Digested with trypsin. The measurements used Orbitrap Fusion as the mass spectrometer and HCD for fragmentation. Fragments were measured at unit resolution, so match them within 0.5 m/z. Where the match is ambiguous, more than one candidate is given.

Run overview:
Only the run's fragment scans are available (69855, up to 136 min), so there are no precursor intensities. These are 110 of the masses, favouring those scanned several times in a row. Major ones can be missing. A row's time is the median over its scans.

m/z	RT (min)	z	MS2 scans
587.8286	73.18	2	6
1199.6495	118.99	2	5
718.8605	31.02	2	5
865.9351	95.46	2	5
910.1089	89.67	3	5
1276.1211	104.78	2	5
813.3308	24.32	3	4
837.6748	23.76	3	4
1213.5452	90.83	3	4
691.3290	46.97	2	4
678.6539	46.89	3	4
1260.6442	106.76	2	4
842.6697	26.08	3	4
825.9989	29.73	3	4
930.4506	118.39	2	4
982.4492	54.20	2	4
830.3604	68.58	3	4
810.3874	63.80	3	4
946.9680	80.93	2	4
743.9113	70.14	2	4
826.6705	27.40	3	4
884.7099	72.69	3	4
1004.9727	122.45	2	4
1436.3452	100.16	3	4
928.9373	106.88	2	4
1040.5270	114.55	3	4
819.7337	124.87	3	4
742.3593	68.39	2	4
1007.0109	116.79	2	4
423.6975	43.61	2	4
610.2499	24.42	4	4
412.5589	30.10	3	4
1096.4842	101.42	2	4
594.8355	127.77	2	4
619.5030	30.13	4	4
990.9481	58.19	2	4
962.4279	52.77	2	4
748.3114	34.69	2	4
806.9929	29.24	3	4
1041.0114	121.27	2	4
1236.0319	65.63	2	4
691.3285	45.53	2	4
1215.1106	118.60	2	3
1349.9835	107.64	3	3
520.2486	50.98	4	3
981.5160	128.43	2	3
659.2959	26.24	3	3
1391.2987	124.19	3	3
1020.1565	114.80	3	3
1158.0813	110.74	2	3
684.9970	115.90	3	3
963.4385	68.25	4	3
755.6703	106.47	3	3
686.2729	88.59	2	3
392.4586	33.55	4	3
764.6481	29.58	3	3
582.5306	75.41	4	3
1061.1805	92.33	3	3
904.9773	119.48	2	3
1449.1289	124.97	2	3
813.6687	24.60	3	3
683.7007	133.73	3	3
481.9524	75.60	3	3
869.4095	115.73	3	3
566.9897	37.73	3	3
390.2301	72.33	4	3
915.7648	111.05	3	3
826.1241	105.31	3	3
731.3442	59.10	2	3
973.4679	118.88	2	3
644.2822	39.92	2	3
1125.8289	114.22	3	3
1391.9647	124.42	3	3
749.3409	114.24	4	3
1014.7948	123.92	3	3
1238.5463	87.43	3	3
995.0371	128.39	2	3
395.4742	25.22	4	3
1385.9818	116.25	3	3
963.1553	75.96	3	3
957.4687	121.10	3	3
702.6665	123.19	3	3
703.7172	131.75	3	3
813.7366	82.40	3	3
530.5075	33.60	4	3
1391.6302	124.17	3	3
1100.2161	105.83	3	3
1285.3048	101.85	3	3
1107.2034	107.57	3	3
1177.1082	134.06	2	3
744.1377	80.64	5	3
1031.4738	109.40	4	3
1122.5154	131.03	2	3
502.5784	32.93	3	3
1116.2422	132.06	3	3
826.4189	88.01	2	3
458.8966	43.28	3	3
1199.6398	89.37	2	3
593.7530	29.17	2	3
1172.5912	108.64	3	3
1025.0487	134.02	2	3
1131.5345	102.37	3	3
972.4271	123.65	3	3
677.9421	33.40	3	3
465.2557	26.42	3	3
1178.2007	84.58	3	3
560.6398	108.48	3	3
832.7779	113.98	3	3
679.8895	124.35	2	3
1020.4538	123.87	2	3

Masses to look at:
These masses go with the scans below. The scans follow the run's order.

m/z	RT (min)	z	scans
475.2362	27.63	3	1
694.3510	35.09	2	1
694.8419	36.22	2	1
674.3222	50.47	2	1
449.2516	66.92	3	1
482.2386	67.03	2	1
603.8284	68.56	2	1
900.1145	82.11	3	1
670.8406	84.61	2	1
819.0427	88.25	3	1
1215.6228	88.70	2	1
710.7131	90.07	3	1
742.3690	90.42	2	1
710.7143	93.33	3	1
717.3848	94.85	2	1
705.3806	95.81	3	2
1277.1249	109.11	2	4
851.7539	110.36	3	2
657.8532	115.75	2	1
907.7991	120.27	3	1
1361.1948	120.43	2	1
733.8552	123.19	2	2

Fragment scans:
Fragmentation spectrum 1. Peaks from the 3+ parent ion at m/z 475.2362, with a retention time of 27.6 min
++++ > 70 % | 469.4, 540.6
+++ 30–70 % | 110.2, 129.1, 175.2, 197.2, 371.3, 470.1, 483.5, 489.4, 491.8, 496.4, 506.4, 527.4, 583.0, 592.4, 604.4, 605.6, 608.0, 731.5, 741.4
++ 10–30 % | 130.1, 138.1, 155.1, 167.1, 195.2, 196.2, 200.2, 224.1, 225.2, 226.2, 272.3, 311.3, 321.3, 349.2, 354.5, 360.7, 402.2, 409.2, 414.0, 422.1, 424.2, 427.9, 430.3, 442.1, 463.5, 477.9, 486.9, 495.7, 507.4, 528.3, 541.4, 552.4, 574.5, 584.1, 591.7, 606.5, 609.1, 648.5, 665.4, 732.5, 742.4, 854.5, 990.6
Ion assignments:
- y1, 175.2
- y4, 489.4
- y5, 604.4
- y6, 741.4
- y7, 854.5
- y7^2, 427.9
- y8^2, 491.8
- y9^2, 527.4
- y11^2, 648.5
- b2-NH3, 225.2
- b6-H2O, 665.4
- b3 or y6^2, 371.3
- parent-H2O^3, 469.4
- immonium H, 110.2
- y6+i, 742.4
Sequence: QLEAQLHDANER
Chance of being right: 0.99

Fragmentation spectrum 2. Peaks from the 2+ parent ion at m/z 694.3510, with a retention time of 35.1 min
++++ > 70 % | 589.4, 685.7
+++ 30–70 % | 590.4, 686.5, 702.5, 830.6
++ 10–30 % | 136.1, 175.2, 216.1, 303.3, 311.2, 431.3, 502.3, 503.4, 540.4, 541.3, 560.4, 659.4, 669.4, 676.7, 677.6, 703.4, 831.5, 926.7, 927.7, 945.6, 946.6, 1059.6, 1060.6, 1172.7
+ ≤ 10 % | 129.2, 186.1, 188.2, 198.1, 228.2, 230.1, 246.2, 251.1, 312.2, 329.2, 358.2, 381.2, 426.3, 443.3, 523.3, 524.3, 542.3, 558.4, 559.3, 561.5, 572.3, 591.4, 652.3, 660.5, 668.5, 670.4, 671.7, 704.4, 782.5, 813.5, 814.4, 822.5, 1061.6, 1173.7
Ion assignments:
- y1, 175.2
- y2, 303.3
- y3, 431.3
- y4, 502.3
- y5, 589.4
- y6, 702.5
- y7, 830.6
- y8, 945.6
- y9, 1059.6
- y10, 1172.7
- b2, 216.1
- b3, 329.2
- b4, 443.3
- b5, 558.4
- b6, 686.5
- y5-NH3, 572.3
- y7-NH3, 813.5
- b2-H2O, 198.1
- b3-H2O, 311.2
- b4-NH3, 426.3
- b5-H2O, 540.4
- b5-NH3, 541.3
- b6-NH3, 669.4
- b7-NH3, 782.5
- a2, 188.2
- parent-H2O^2, 685.7
- b5-NH3+i, 542.3
- y5+i, 590.4
- b6-NH3+i, 670.4
- y6+i, 703.4
- y7+i, 831.5
- y9+i, 1060.6
- y10+i, 1173.7
Sequence: QSLNDQISAQQR
Chance of being right: 0.99

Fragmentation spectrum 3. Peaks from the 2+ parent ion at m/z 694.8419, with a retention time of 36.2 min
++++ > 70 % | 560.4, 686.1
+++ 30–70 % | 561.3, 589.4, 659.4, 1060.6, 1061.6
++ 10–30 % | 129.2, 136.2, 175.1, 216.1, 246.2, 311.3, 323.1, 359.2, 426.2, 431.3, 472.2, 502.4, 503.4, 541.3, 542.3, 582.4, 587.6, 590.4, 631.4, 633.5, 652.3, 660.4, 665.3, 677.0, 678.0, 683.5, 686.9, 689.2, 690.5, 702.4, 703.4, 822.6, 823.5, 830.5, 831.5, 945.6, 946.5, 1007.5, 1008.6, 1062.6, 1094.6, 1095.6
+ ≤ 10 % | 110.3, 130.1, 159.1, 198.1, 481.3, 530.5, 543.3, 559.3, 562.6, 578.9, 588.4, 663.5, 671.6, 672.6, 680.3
Compared with scan 2, the neutral mass is about 0.98 Da heavier. The peaks in common include scan 2's b2, y1, y3, y4, y5, y6, y7 and y8.
Ion assignments:
- y1, 175.1
- y3, 431.3
- y4, 502.4
- y5, 589.4
- y6, 702.4
- y7, 830.5
- y8, 945.6
- y9, 1060.6
- y10^2, 587.6
- b2, 216.1
- b5, 559.3
- b2-H2O, 198.1
- b3-H2O, 311.3
- b4-H2O, 426.2
- b5-H2O, 541.3
- parent-H2O^2, 686.1
- y5+i, 590.4
- y6+i, 703.4
- y7+i, 831.5
- y8+i, 946.5
Sequence: QSLN(deam)DQISAQQR
Chance of being right: 0.98

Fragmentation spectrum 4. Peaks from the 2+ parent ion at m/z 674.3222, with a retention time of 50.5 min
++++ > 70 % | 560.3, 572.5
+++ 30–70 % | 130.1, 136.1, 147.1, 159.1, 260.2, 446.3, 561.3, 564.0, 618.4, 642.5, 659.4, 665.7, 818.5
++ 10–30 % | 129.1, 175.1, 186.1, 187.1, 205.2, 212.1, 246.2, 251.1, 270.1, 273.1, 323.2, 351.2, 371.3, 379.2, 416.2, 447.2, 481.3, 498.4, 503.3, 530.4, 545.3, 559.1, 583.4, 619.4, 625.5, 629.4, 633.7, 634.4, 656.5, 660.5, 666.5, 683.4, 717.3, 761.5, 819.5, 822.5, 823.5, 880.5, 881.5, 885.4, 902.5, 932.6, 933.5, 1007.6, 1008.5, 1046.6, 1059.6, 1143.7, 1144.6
Ion assignments:
- y1, 147.1
- y2, 260.2
- y3, 446.3
- y4, 545.3
- y6, 761.5
- y7, 818.5
- y8, 932.6
- y9, 1046.6
- y10, 1143.7
- y10^2, 572.5
- b2, 205.2
- b4, 416.2
- b5, 530.4
- b9, 902.5
- y1-H2O, 129.1
- y1-NH3, 130.1
- b9-NH3, 885.4
- parent-H2O^2, 665.7
- immonium W, 159.1
- y3+i, 447.2
- y7+i, 819.5
- y8+i, 933.5
- y10+i, 1144.6
Sequence: M(ox)GPNNGSEVWLK
Chance of being right: 0.99

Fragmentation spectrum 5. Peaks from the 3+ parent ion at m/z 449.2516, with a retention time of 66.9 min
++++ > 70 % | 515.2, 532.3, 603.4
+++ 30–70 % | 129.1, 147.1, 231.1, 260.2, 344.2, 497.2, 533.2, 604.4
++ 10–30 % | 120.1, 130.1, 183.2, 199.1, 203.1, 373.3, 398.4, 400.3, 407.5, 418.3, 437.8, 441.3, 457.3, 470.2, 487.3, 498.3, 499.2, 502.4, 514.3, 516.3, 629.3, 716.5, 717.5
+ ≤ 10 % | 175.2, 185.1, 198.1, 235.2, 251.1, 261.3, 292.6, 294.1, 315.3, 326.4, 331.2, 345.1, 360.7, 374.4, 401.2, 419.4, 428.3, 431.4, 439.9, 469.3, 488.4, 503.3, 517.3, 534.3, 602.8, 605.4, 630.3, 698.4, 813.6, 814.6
Ion assignments:
- y1, 147.1
- y2, 260.2
- b3, 373.3
- b4, 502.4
- y1-H2O, 129.1
- y4-H2O, 469.3
- y6-NH3, 698.4
Sequence: KMLEEEVLNLK
Chance of being right: 0.90
Competing matches: KSDSNPLTEILK selected as M+1 - 0.05
The evidence is split between these peptides.

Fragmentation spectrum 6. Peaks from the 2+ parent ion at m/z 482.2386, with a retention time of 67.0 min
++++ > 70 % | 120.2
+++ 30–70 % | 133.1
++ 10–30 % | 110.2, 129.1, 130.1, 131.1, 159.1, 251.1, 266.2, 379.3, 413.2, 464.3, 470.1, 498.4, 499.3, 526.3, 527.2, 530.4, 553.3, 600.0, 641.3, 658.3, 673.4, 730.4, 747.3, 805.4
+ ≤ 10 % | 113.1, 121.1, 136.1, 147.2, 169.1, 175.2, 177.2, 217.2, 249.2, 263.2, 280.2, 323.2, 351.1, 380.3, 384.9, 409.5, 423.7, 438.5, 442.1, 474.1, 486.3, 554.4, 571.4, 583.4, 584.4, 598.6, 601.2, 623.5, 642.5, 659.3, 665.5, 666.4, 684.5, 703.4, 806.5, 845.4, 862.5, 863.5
Ion assignments:
- y1, 133.1
- y2, 280.2
- y4, 530.4
- y6, 658.3
- y7, 805.4
- y8, 862.5
- b2, 159.1
- b6, 571.4
- b7, 684.5
- y5-H2O, 583.4
- y6-NH3, 641.3
- y8-NH3, 845.4
- b6-H2O, 553.3
- a2, 131.1
- immonium H, 110.2
- immonium F, 120.2
- b6-H2O+i, 554.4
- y6+i, 659.3
- y7+i, 806.5
- y8+i, 863.5
Sequence: TGFGAHLFN
Chance of being right: 0.99

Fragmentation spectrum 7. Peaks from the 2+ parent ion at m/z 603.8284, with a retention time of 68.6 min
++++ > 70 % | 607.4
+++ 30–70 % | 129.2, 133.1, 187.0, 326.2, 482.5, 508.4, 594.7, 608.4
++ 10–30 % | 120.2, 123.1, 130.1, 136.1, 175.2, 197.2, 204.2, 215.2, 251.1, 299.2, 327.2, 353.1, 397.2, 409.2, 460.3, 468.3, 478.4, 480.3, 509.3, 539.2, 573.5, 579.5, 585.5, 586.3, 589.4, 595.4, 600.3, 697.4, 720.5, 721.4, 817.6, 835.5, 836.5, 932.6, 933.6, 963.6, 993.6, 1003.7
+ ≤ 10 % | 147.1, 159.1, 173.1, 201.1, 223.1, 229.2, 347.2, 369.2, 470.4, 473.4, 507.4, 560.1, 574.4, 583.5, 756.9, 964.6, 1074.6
Ion assignments:
- y1, 133.1
- y2, 204.2
- y6, 600.3
- b4, 409.2
- b5, 508.4
- b6, 607.4
- b8, 817.6
- b9, 932.6
- b10, 1003.7
- b11, 1074.6
- b6-H2O, 589.4
- a5, 480.3
- a6, 579.5
- parent-H2O^2, 594.7
- b5+i, 509.3
- b6+i, 608.4
- b9+i, 933.6
Sequence: HTGLVVPLDAAN
Chance of being right: 0.99

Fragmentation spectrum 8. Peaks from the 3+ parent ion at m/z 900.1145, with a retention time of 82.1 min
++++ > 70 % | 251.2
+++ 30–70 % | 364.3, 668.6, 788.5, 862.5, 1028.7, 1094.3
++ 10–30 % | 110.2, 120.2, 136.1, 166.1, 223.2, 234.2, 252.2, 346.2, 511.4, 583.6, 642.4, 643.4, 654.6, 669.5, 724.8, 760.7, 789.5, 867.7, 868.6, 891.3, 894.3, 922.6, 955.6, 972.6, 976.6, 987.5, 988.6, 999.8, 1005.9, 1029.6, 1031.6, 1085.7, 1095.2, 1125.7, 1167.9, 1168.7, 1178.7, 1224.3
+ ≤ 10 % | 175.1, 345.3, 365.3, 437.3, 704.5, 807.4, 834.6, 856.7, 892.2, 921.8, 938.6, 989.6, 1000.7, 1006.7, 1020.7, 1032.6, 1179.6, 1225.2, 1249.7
Ion assignments: none
Sequence: no reliable match

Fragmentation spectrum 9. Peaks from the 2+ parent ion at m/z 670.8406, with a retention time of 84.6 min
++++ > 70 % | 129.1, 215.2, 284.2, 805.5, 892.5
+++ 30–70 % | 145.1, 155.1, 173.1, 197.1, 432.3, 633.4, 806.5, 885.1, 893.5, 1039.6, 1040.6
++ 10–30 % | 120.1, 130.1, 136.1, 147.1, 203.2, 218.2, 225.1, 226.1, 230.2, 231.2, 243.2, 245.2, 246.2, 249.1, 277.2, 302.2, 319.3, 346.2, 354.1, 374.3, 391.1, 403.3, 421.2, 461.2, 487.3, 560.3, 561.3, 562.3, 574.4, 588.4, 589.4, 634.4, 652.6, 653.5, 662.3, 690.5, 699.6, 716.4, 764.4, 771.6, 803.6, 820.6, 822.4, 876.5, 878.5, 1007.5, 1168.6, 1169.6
Ion assignments:
- y2, 218.2
- y3, 319.3
- y4, 432.3
- y5, 561.3
- y7, 805.5
- y7^2, 403.3
- y8, 892.5
- y9, 1039.6
- y10, 1168.6
- b2, 173.1
- b3, 302.2
- b6, 633.4
- b2-H2O, 155.1
- b3-H2O, 284.2
- a2, 145.1
- a4, 421.2
- immonium F, 120.1
- b6+i, 634.4
- y7+i, 806.5
- y8+i, 893.5
- y9+i, 1040.6
- y10+i, 1169.6
Sequence: ATEFSPFELTKA
Chance of being right: 0.99

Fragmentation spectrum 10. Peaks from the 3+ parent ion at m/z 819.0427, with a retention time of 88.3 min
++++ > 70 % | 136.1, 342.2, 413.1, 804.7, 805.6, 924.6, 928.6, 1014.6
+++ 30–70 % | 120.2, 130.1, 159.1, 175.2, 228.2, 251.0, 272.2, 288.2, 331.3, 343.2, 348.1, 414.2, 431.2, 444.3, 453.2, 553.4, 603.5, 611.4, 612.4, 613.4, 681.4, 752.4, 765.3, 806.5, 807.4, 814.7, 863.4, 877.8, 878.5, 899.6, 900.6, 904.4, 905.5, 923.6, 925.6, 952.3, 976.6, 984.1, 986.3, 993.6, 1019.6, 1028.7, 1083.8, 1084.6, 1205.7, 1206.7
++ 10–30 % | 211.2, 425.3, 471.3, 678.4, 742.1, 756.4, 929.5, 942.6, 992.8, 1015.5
Ion assignments:
- y1, 175.2
- y2, 288.2
- y3, 425.3
- y4, 553.4
- y5, 681.4
- y6, 752.4
- y7, 899.6
- y8, 1014.6
- y13^2, 804.7
- y14^2, 877.8
- y15^2, 928.6
- y16^2, 992.8
- y17^2, 1028.7
- b2, 159.1
- b3, 272.2
- b5, 471.3
- b19^2, 1084.6
- immonium F, 120.2
- y7+i, 900.6
- y8+i, 1015.5
Sequence: TGLQAETFSEDDFDFAQQHLR
Chance of being right: 0.99

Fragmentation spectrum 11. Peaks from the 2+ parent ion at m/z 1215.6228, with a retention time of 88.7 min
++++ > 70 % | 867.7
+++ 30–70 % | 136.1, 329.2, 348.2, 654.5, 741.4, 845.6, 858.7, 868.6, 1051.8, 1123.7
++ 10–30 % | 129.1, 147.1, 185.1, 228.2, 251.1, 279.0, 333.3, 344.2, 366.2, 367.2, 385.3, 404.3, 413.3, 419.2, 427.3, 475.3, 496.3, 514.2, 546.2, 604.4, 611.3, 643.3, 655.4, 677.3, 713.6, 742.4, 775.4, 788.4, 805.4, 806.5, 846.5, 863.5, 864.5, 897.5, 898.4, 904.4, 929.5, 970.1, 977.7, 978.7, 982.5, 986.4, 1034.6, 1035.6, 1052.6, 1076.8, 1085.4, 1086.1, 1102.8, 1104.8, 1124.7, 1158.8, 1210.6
Ion assignments:
- y1, 147.1
- y4, 475.3
- y5, 546.2
- y6, 677.3
- y8, 897.5
- y10, 1123.7
- y11, 1210.6
- y15^2, 845.6
- y19^2, 1051.8
- b2, 228.2
- b3, 329.2
- b6, 654.5
- b7, 741.4
- b10, 1034.6
- y1-H2O, 129.1
- y3-H2O, 344.2
- immonium Y, 136.1
- b6+i, 655.4
- b7+i, 742.4
- b10+i, 1035.6
- y10+i, 1124.7
Sequence: KVTPIDSPPVWSPEGYMALQSK
Chance of being right: 0.99

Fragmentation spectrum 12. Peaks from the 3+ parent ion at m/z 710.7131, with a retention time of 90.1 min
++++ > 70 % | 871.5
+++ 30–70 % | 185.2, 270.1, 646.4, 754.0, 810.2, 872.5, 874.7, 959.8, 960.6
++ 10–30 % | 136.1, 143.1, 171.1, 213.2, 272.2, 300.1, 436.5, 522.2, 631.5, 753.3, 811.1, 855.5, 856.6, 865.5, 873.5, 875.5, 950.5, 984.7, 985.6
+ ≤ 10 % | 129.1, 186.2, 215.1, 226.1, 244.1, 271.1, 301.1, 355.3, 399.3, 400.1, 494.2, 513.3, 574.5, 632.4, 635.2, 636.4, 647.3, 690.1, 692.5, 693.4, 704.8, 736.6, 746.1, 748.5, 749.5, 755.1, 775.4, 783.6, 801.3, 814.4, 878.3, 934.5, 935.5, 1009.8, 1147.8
Ion assignments:
- y2, 272.2
- y5, 646.4
- y7, 871.5
- y7^2, 436.5
- y8, 984.7
- y9, 1147.8
- y9^2, 574.5
- y14^2, 810.2
- y15^2, 874.7
- y17^2, 959.8
- b2, 213.2
- b3, 270.1
- y15-H2O^2, 865.5
- y17-H2O^2, 950.5
- b5-H2O, 494.2
- a2, 185.2
- a4, 355.3
- y13^2 or b8, 753.3
- parent-H2O^3, 704.8
- immonium Y, 136.1
- y5+i, 647.3
- y7+i, 872.5
Sequence: IVGLEIGADDYIPKP(ox)FNPR
Chance of being right: 0.45
Competing matches: IVGLEIGADDYIPKPFNP(ox)R - 0.25
Localization is not certain.

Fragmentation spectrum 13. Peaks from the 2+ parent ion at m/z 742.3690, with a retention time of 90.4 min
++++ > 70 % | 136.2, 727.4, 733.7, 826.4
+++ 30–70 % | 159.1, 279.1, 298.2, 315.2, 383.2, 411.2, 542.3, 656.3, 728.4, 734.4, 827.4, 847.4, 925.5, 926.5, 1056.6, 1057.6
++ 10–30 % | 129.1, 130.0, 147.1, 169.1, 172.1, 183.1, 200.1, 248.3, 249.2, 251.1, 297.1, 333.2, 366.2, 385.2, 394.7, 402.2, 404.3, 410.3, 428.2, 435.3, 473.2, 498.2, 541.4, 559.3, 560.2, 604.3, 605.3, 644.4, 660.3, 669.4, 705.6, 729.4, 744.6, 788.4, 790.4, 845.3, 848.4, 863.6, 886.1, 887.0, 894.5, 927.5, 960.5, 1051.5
Ion assignments:
- y1, 147.1
- y2, 248.3
- y4, 498.2
- y6, 656.3
- y7, 727.4
- y8, 826.4
- y9, 925.5
- y10, 1056.6
- b2, 200.1
- b3, 315.2
- b4, 428.2
- b5, 559.3
- y1-H2O, 129.1
- b2-NH3, 183.1
- b3-H2O, 297.1
- b3-NH3, 298.2
- b4-H2O, 410.3
- b4-NH3, 411.2
- b5-H2O, 541.4
- b5-NH3, 542.3
- a2, 172.1
- parent-H2O^2, 733.7
- y7+i, 728.4
- y9+i, 926.5
Sequence: QADLMVVAGTCFTK
Chance of being right: 0.90

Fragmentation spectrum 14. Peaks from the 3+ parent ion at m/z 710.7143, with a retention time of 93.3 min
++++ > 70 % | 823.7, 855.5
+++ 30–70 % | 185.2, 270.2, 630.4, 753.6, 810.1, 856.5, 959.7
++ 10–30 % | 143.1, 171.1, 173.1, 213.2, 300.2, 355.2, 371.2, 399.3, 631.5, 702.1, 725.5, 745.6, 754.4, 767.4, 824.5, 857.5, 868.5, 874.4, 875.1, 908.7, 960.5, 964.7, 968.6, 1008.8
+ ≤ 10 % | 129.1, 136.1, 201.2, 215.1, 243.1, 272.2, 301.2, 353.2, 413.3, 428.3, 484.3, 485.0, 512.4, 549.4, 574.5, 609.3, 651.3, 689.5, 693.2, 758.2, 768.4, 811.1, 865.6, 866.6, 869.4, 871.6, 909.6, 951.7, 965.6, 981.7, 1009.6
Ion assignments: none
Sequence: unassigned

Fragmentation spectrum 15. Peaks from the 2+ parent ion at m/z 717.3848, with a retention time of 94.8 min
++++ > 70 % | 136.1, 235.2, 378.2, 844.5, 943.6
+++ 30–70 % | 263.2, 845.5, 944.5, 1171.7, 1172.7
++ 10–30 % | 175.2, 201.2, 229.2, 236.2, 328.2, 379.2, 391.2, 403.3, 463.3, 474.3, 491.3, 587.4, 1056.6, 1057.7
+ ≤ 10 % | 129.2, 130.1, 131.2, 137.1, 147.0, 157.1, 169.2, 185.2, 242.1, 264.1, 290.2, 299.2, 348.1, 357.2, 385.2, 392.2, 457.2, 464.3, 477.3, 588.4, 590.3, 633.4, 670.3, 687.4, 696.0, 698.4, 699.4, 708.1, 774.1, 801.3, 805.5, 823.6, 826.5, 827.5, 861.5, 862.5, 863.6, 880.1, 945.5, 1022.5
Ion assignments:
- y1, 175.2
- y2, 290.2
- y3, 403.3
- y4, 474.3
- y5, 587.4
- y7, 844.5
- y8, 943.6
- y9, 1056.6
- y10, 1171.7
- b2, 263.2
- b3, 378.2
- b4, 491.3
- b5, 590.3
- y1-H2O, 157.1
- y3-H2O, 385.2
- y4-NH3, 457.2
- y6-NH3, 698.4
- y7-H2O, 826.5
- a2, 235.2
- a4, 463.3
- b3+i, 379.2
- y5+i, 588.4
- y7+i, 845.5
- y8+i, 944.5
- y9+i, 1057.7
- y10+i, 1172.7
Sequence: YVDIVEQLAIDR
Chance of being right: 0.99

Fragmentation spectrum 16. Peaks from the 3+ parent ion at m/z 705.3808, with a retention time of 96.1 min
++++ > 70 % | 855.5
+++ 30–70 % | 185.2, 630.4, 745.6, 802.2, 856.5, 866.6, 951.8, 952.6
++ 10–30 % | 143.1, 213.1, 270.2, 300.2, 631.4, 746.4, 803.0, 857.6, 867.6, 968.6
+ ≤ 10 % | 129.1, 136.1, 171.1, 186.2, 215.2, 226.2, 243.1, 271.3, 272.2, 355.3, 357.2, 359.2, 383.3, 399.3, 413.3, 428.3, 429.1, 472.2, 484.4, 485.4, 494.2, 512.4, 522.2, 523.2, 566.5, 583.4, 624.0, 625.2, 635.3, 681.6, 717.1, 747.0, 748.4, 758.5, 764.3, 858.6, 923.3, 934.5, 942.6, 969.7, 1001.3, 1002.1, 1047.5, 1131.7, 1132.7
Ion assignments:
- y2, 272.2
- y5, 630.4
- y6, 758.5
- y7, 855.5
- y7^2, 428.3
- y8, 968.6
- y9, 1131.7
- y9^2, 566.5
- y10^2, 624.0
- y11^2, 681.6
- y12^2, 717.1
- y13^2, 745.6
- y14^2, 802.2
- y15^2, 866.6
- y17^2, 951.8
- y18^2, 1001.3
- b2, 213.1
- b3, 270.2
- b4, 383.3
- b5, 512.4
- a2, 185.2
- a4, 355.3
- a5, 484.4
- immonium Y, 136.1
- y5+i, 631.4
- y7+i, 856.5
- y8+i, 969.7
- y9+i, 1132.7
Sequence: IVGLEIGADDYIPKPFNPR
Chance of being right: 0.99

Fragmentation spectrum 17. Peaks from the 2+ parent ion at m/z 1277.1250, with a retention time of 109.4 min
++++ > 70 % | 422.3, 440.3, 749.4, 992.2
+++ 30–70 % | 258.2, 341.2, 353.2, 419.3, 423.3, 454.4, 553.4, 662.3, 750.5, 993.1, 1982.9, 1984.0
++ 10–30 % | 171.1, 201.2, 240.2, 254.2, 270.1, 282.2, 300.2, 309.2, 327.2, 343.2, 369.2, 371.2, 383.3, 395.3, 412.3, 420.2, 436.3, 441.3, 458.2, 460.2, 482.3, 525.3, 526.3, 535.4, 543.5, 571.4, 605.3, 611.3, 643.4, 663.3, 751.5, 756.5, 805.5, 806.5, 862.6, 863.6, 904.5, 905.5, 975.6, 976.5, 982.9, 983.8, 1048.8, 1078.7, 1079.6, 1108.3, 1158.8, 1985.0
Ion assignments:
- y4, 419.3
- y5, 605.3
- y6, 662.3
- y7, 749.4
- y8, 862.6
- y9, 975.6
- y10, 1078.7
- y20, 1982.9
- y20^2, 992.2
- y21^2, 1048.8
- b2, 171.1
- b3, 258.2
- b4, 371.2
- b5, 458.2
- b6, 571.4
- y20-H2O^2, 982.9
- b3-H2O, 240.2
- b4-H2O, 353.2
- b5-H2O, 440.3
- b6-H2O, 553.4
- a4, 343.2
- a6, 543.5
- y4+i, 420.2
- b5-H2O+i, 441.3
- y7+i, 750.5
- y9+i, 976.5
- y20+i, 1984.0
Sequence: VASISLPTSCASAGTQ[+0.9840]CLISGWGNTK
Chance of being right: 0.60
Competing matches: VASISLPTSCASAGTQCLISGWGN[+0.9840]TK - 0.10
Localization is not certain.

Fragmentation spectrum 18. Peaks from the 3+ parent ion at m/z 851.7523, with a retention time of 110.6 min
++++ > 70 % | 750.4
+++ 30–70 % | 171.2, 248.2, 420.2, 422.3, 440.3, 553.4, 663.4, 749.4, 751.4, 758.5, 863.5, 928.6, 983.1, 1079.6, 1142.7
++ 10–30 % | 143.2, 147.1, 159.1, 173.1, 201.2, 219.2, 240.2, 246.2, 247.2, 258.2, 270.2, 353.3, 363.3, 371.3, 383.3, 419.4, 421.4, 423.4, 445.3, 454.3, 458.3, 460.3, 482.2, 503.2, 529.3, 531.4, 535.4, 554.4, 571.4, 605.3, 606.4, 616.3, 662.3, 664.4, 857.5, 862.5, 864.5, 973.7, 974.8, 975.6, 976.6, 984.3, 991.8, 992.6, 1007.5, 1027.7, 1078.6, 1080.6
Ion assignments:
- y1, 147.1
- y2, 248.2
- y3, 363.3
- y4, 420.2
- y5, 606.4
- y6, 663.4
- y7, 750.4
- y8, 863.5
- y9, 976.6
- y10, 1079.6
- b2, 171.2
- b3, 258.2
- b4, 371.3
- b5, 458.3
- b6, 571.4
- b21^2, 974.8
- b3-H2O, 240.2
- b4-H2O, 353.3
- b5-H2O, 440.3
- b6-H2O, 553.4
- a2, 143.2
- immonium W, 159.1
- b6-H2O+i, 554.4
- y6+i, 664.4
- y7+i, 751.4
- y8+i, 864.5
- y10+i, 1080.6
Sequence: VASISLPTSCASAGTQCLISGWGN[+0.9840]TK
Chance of being right: 0.90

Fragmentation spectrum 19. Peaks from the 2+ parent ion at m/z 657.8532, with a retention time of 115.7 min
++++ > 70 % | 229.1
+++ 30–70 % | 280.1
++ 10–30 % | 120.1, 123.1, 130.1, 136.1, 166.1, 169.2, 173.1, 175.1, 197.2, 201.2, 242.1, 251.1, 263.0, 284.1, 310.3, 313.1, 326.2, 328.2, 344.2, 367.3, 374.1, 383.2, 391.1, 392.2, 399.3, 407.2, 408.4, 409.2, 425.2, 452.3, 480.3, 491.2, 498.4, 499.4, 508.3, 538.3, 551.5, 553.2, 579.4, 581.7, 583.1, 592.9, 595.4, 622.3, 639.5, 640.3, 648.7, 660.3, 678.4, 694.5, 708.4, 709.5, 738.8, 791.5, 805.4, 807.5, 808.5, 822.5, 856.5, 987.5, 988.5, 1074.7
Ion assignments:
- y1, 166.1
- y2, 280.1
- y3, 409.2
- y4, 508.3
- y6, 678.4
- y7, 791.5
- y9, 987.5
- b2, 229.1
- b3, 328.2
- b4, 425.2
- b7, 694.5
- b8, 807.5
- y3-H2O, 391.1
- y4-NH3, 491.2
- y6-H2O, 660.3
- b3-H2O, 310.3
- b4-H2O, 407.2
- a2, 201.2
- b8+i, 808.5
- y9+i, 988.5
Sequence: VEVPVLGIVENM(ox)
Chance of being right: 0.99

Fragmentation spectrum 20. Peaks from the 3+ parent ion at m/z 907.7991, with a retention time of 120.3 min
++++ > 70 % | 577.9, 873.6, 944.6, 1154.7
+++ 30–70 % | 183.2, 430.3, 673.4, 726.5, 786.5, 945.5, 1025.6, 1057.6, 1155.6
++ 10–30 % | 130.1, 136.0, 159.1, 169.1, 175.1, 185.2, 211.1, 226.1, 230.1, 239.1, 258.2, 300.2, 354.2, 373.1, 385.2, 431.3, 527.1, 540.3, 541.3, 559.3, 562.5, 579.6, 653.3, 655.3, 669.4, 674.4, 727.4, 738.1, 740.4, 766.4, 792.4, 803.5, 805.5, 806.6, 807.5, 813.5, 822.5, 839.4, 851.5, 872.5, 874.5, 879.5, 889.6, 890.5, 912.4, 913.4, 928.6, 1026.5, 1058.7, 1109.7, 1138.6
Ion assignments:
- y1, 175.1
- y4, 430.3
- y5, 559.3
- y6, 673.4
- y7, 786.5
- y8, 873.6
- y9, 944.6
- y10, 1057.6
- y11, 1154.7
- y11^2, 577.9
- y15^2, 792.4
- b2, 258.2
- b3, 373.1
- b6, 726.5
- b8, 912.4
- b9, 1025.6
- b10, 1138.6
- b16^2, 889.6
- immonium W, 159.1
- y4+i, 431.3
- y6+i, 674.4
- b6+i, 727.4
- y8+i, 874.5
- y9+i, 945.5
- b9+i, 1026.5
- y10+i, 1058.7
- y11+i, 1155.6
Sequence: AWDPQQGEILLNDSPIASLNEAALR
Chance of being right: 0.99

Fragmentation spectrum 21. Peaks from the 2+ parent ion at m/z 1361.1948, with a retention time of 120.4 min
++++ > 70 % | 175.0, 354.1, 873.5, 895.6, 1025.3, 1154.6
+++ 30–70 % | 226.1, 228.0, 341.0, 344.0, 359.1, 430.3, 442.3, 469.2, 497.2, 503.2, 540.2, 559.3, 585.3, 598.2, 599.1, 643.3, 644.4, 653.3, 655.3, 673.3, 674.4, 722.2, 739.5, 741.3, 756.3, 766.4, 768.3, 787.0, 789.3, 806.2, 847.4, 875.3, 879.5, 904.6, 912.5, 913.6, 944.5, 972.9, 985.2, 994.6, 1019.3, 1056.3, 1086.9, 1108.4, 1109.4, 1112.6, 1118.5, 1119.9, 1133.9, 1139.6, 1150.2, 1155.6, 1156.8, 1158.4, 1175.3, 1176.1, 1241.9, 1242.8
The same neutral mass as scan 20, at another charge and at about the same time. The peaks in common include scan 20's b9, y1, y4, y5, y6, y8, y9 and y11.
Ion assignments:
- y1, 175.0
- y3, 359.1
- y4, 430.3
- y5, 559.3
- y6, 673.3
- y8, 873.5
- y9, 944.5
- y11, 1154.6
- y22^2, 1175.3
- b5, 598.2
- b9, 1025.3
- y11+i, 1155.6
Sequence: AWDPQQGEILLNDSPIASLNEAALR
Chance of being right: 0.99

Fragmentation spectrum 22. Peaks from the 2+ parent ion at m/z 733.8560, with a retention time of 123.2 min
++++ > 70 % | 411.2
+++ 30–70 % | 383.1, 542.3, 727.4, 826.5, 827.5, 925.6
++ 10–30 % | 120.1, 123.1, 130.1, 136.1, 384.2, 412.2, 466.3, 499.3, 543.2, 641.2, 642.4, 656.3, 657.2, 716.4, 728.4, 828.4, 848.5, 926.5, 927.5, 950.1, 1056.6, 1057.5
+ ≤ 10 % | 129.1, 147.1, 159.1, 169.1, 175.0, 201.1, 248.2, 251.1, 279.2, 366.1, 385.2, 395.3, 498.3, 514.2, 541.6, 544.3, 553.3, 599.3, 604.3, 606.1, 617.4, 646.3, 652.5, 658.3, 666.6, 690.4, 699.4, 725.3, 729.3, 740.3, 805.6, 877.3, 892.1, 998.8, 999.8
Relative to scan 13, the neutral mass is about 17.03 Da lighter. Recurring here: scan 13's y1, y2, y4, y6, y7, y8, y9 and y10. Moved by the same mass: that scan's b4 to 411.2, b5 to 542.3.
Ion assignments:
- y1, 147.1
- y2, 248.2
- y3, 395.3
- y4, 498.3
- y5, 599.3
- y6, 656.3
- y7, 727.4
- y8, 826.5
- y9, 925.6
- y10, 1056.6
- b4, 411.2
- b5, 542.3
- b6, 641.2
- b7, 740.3
- y1-H2O, 129.1
- y1-NH3, 130.1
- a5, 514.2
- immonium F, 120.1
- b4+i, 412.2
- y6+i, 657.2
- y9+i, 926.5
Sequence: [-17.0265]-QADLMVVAGTCFTK
Chance of being right: 0.90

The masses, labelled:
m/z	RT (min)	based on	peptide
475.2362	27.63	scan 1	QLEAQLHDANER
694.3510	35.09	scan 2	QSLNDQISAQQR
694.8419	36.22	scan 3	QSLN(deam)DQISAQQR
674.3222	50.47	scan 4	M(ox)GPNNGSEVWLK
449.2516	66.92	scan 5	KMLEEEVLNLK
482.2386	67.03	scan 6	TGFGAHLFN
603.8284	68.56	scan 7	HTGLVVPLDAAN
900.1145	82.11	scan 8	no label
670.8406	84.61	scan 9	ATEFSPFELTKA
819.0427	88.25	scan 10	TGLQAETFSEDDFDFAQQHLR
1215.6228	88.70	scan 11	KVTPIDSPPVWSPEGYMALQSK
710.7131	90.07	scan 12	IVGLEIGADDYIPKP(ox)FNPR (only a guess)
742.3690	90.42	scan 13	QADLMVVAGTCFTK
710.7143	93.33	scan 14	no label
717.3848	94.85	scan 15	YVDIVEQLAIDR
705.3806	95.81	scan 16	IVGLEIGADDYIPKPFNPR
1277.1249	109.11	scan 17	VASISLPTSCASAGTQ[+0.9840]CLISGWGNTK (uncertain)
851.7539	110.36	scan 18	VASISLPTSCASAGTQCLISGWGN[+0.9840]TK
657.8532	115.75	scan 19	VEVPVLGIVENM(ox)
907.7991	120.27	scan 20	AWDPQQGEILLNDSPIASLNEAALR
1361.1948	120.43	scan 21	AWDPQQGEILLNDSPIASLNEAALR
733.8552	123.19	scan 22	[-17.0265]-QADLMVVAGTCFTK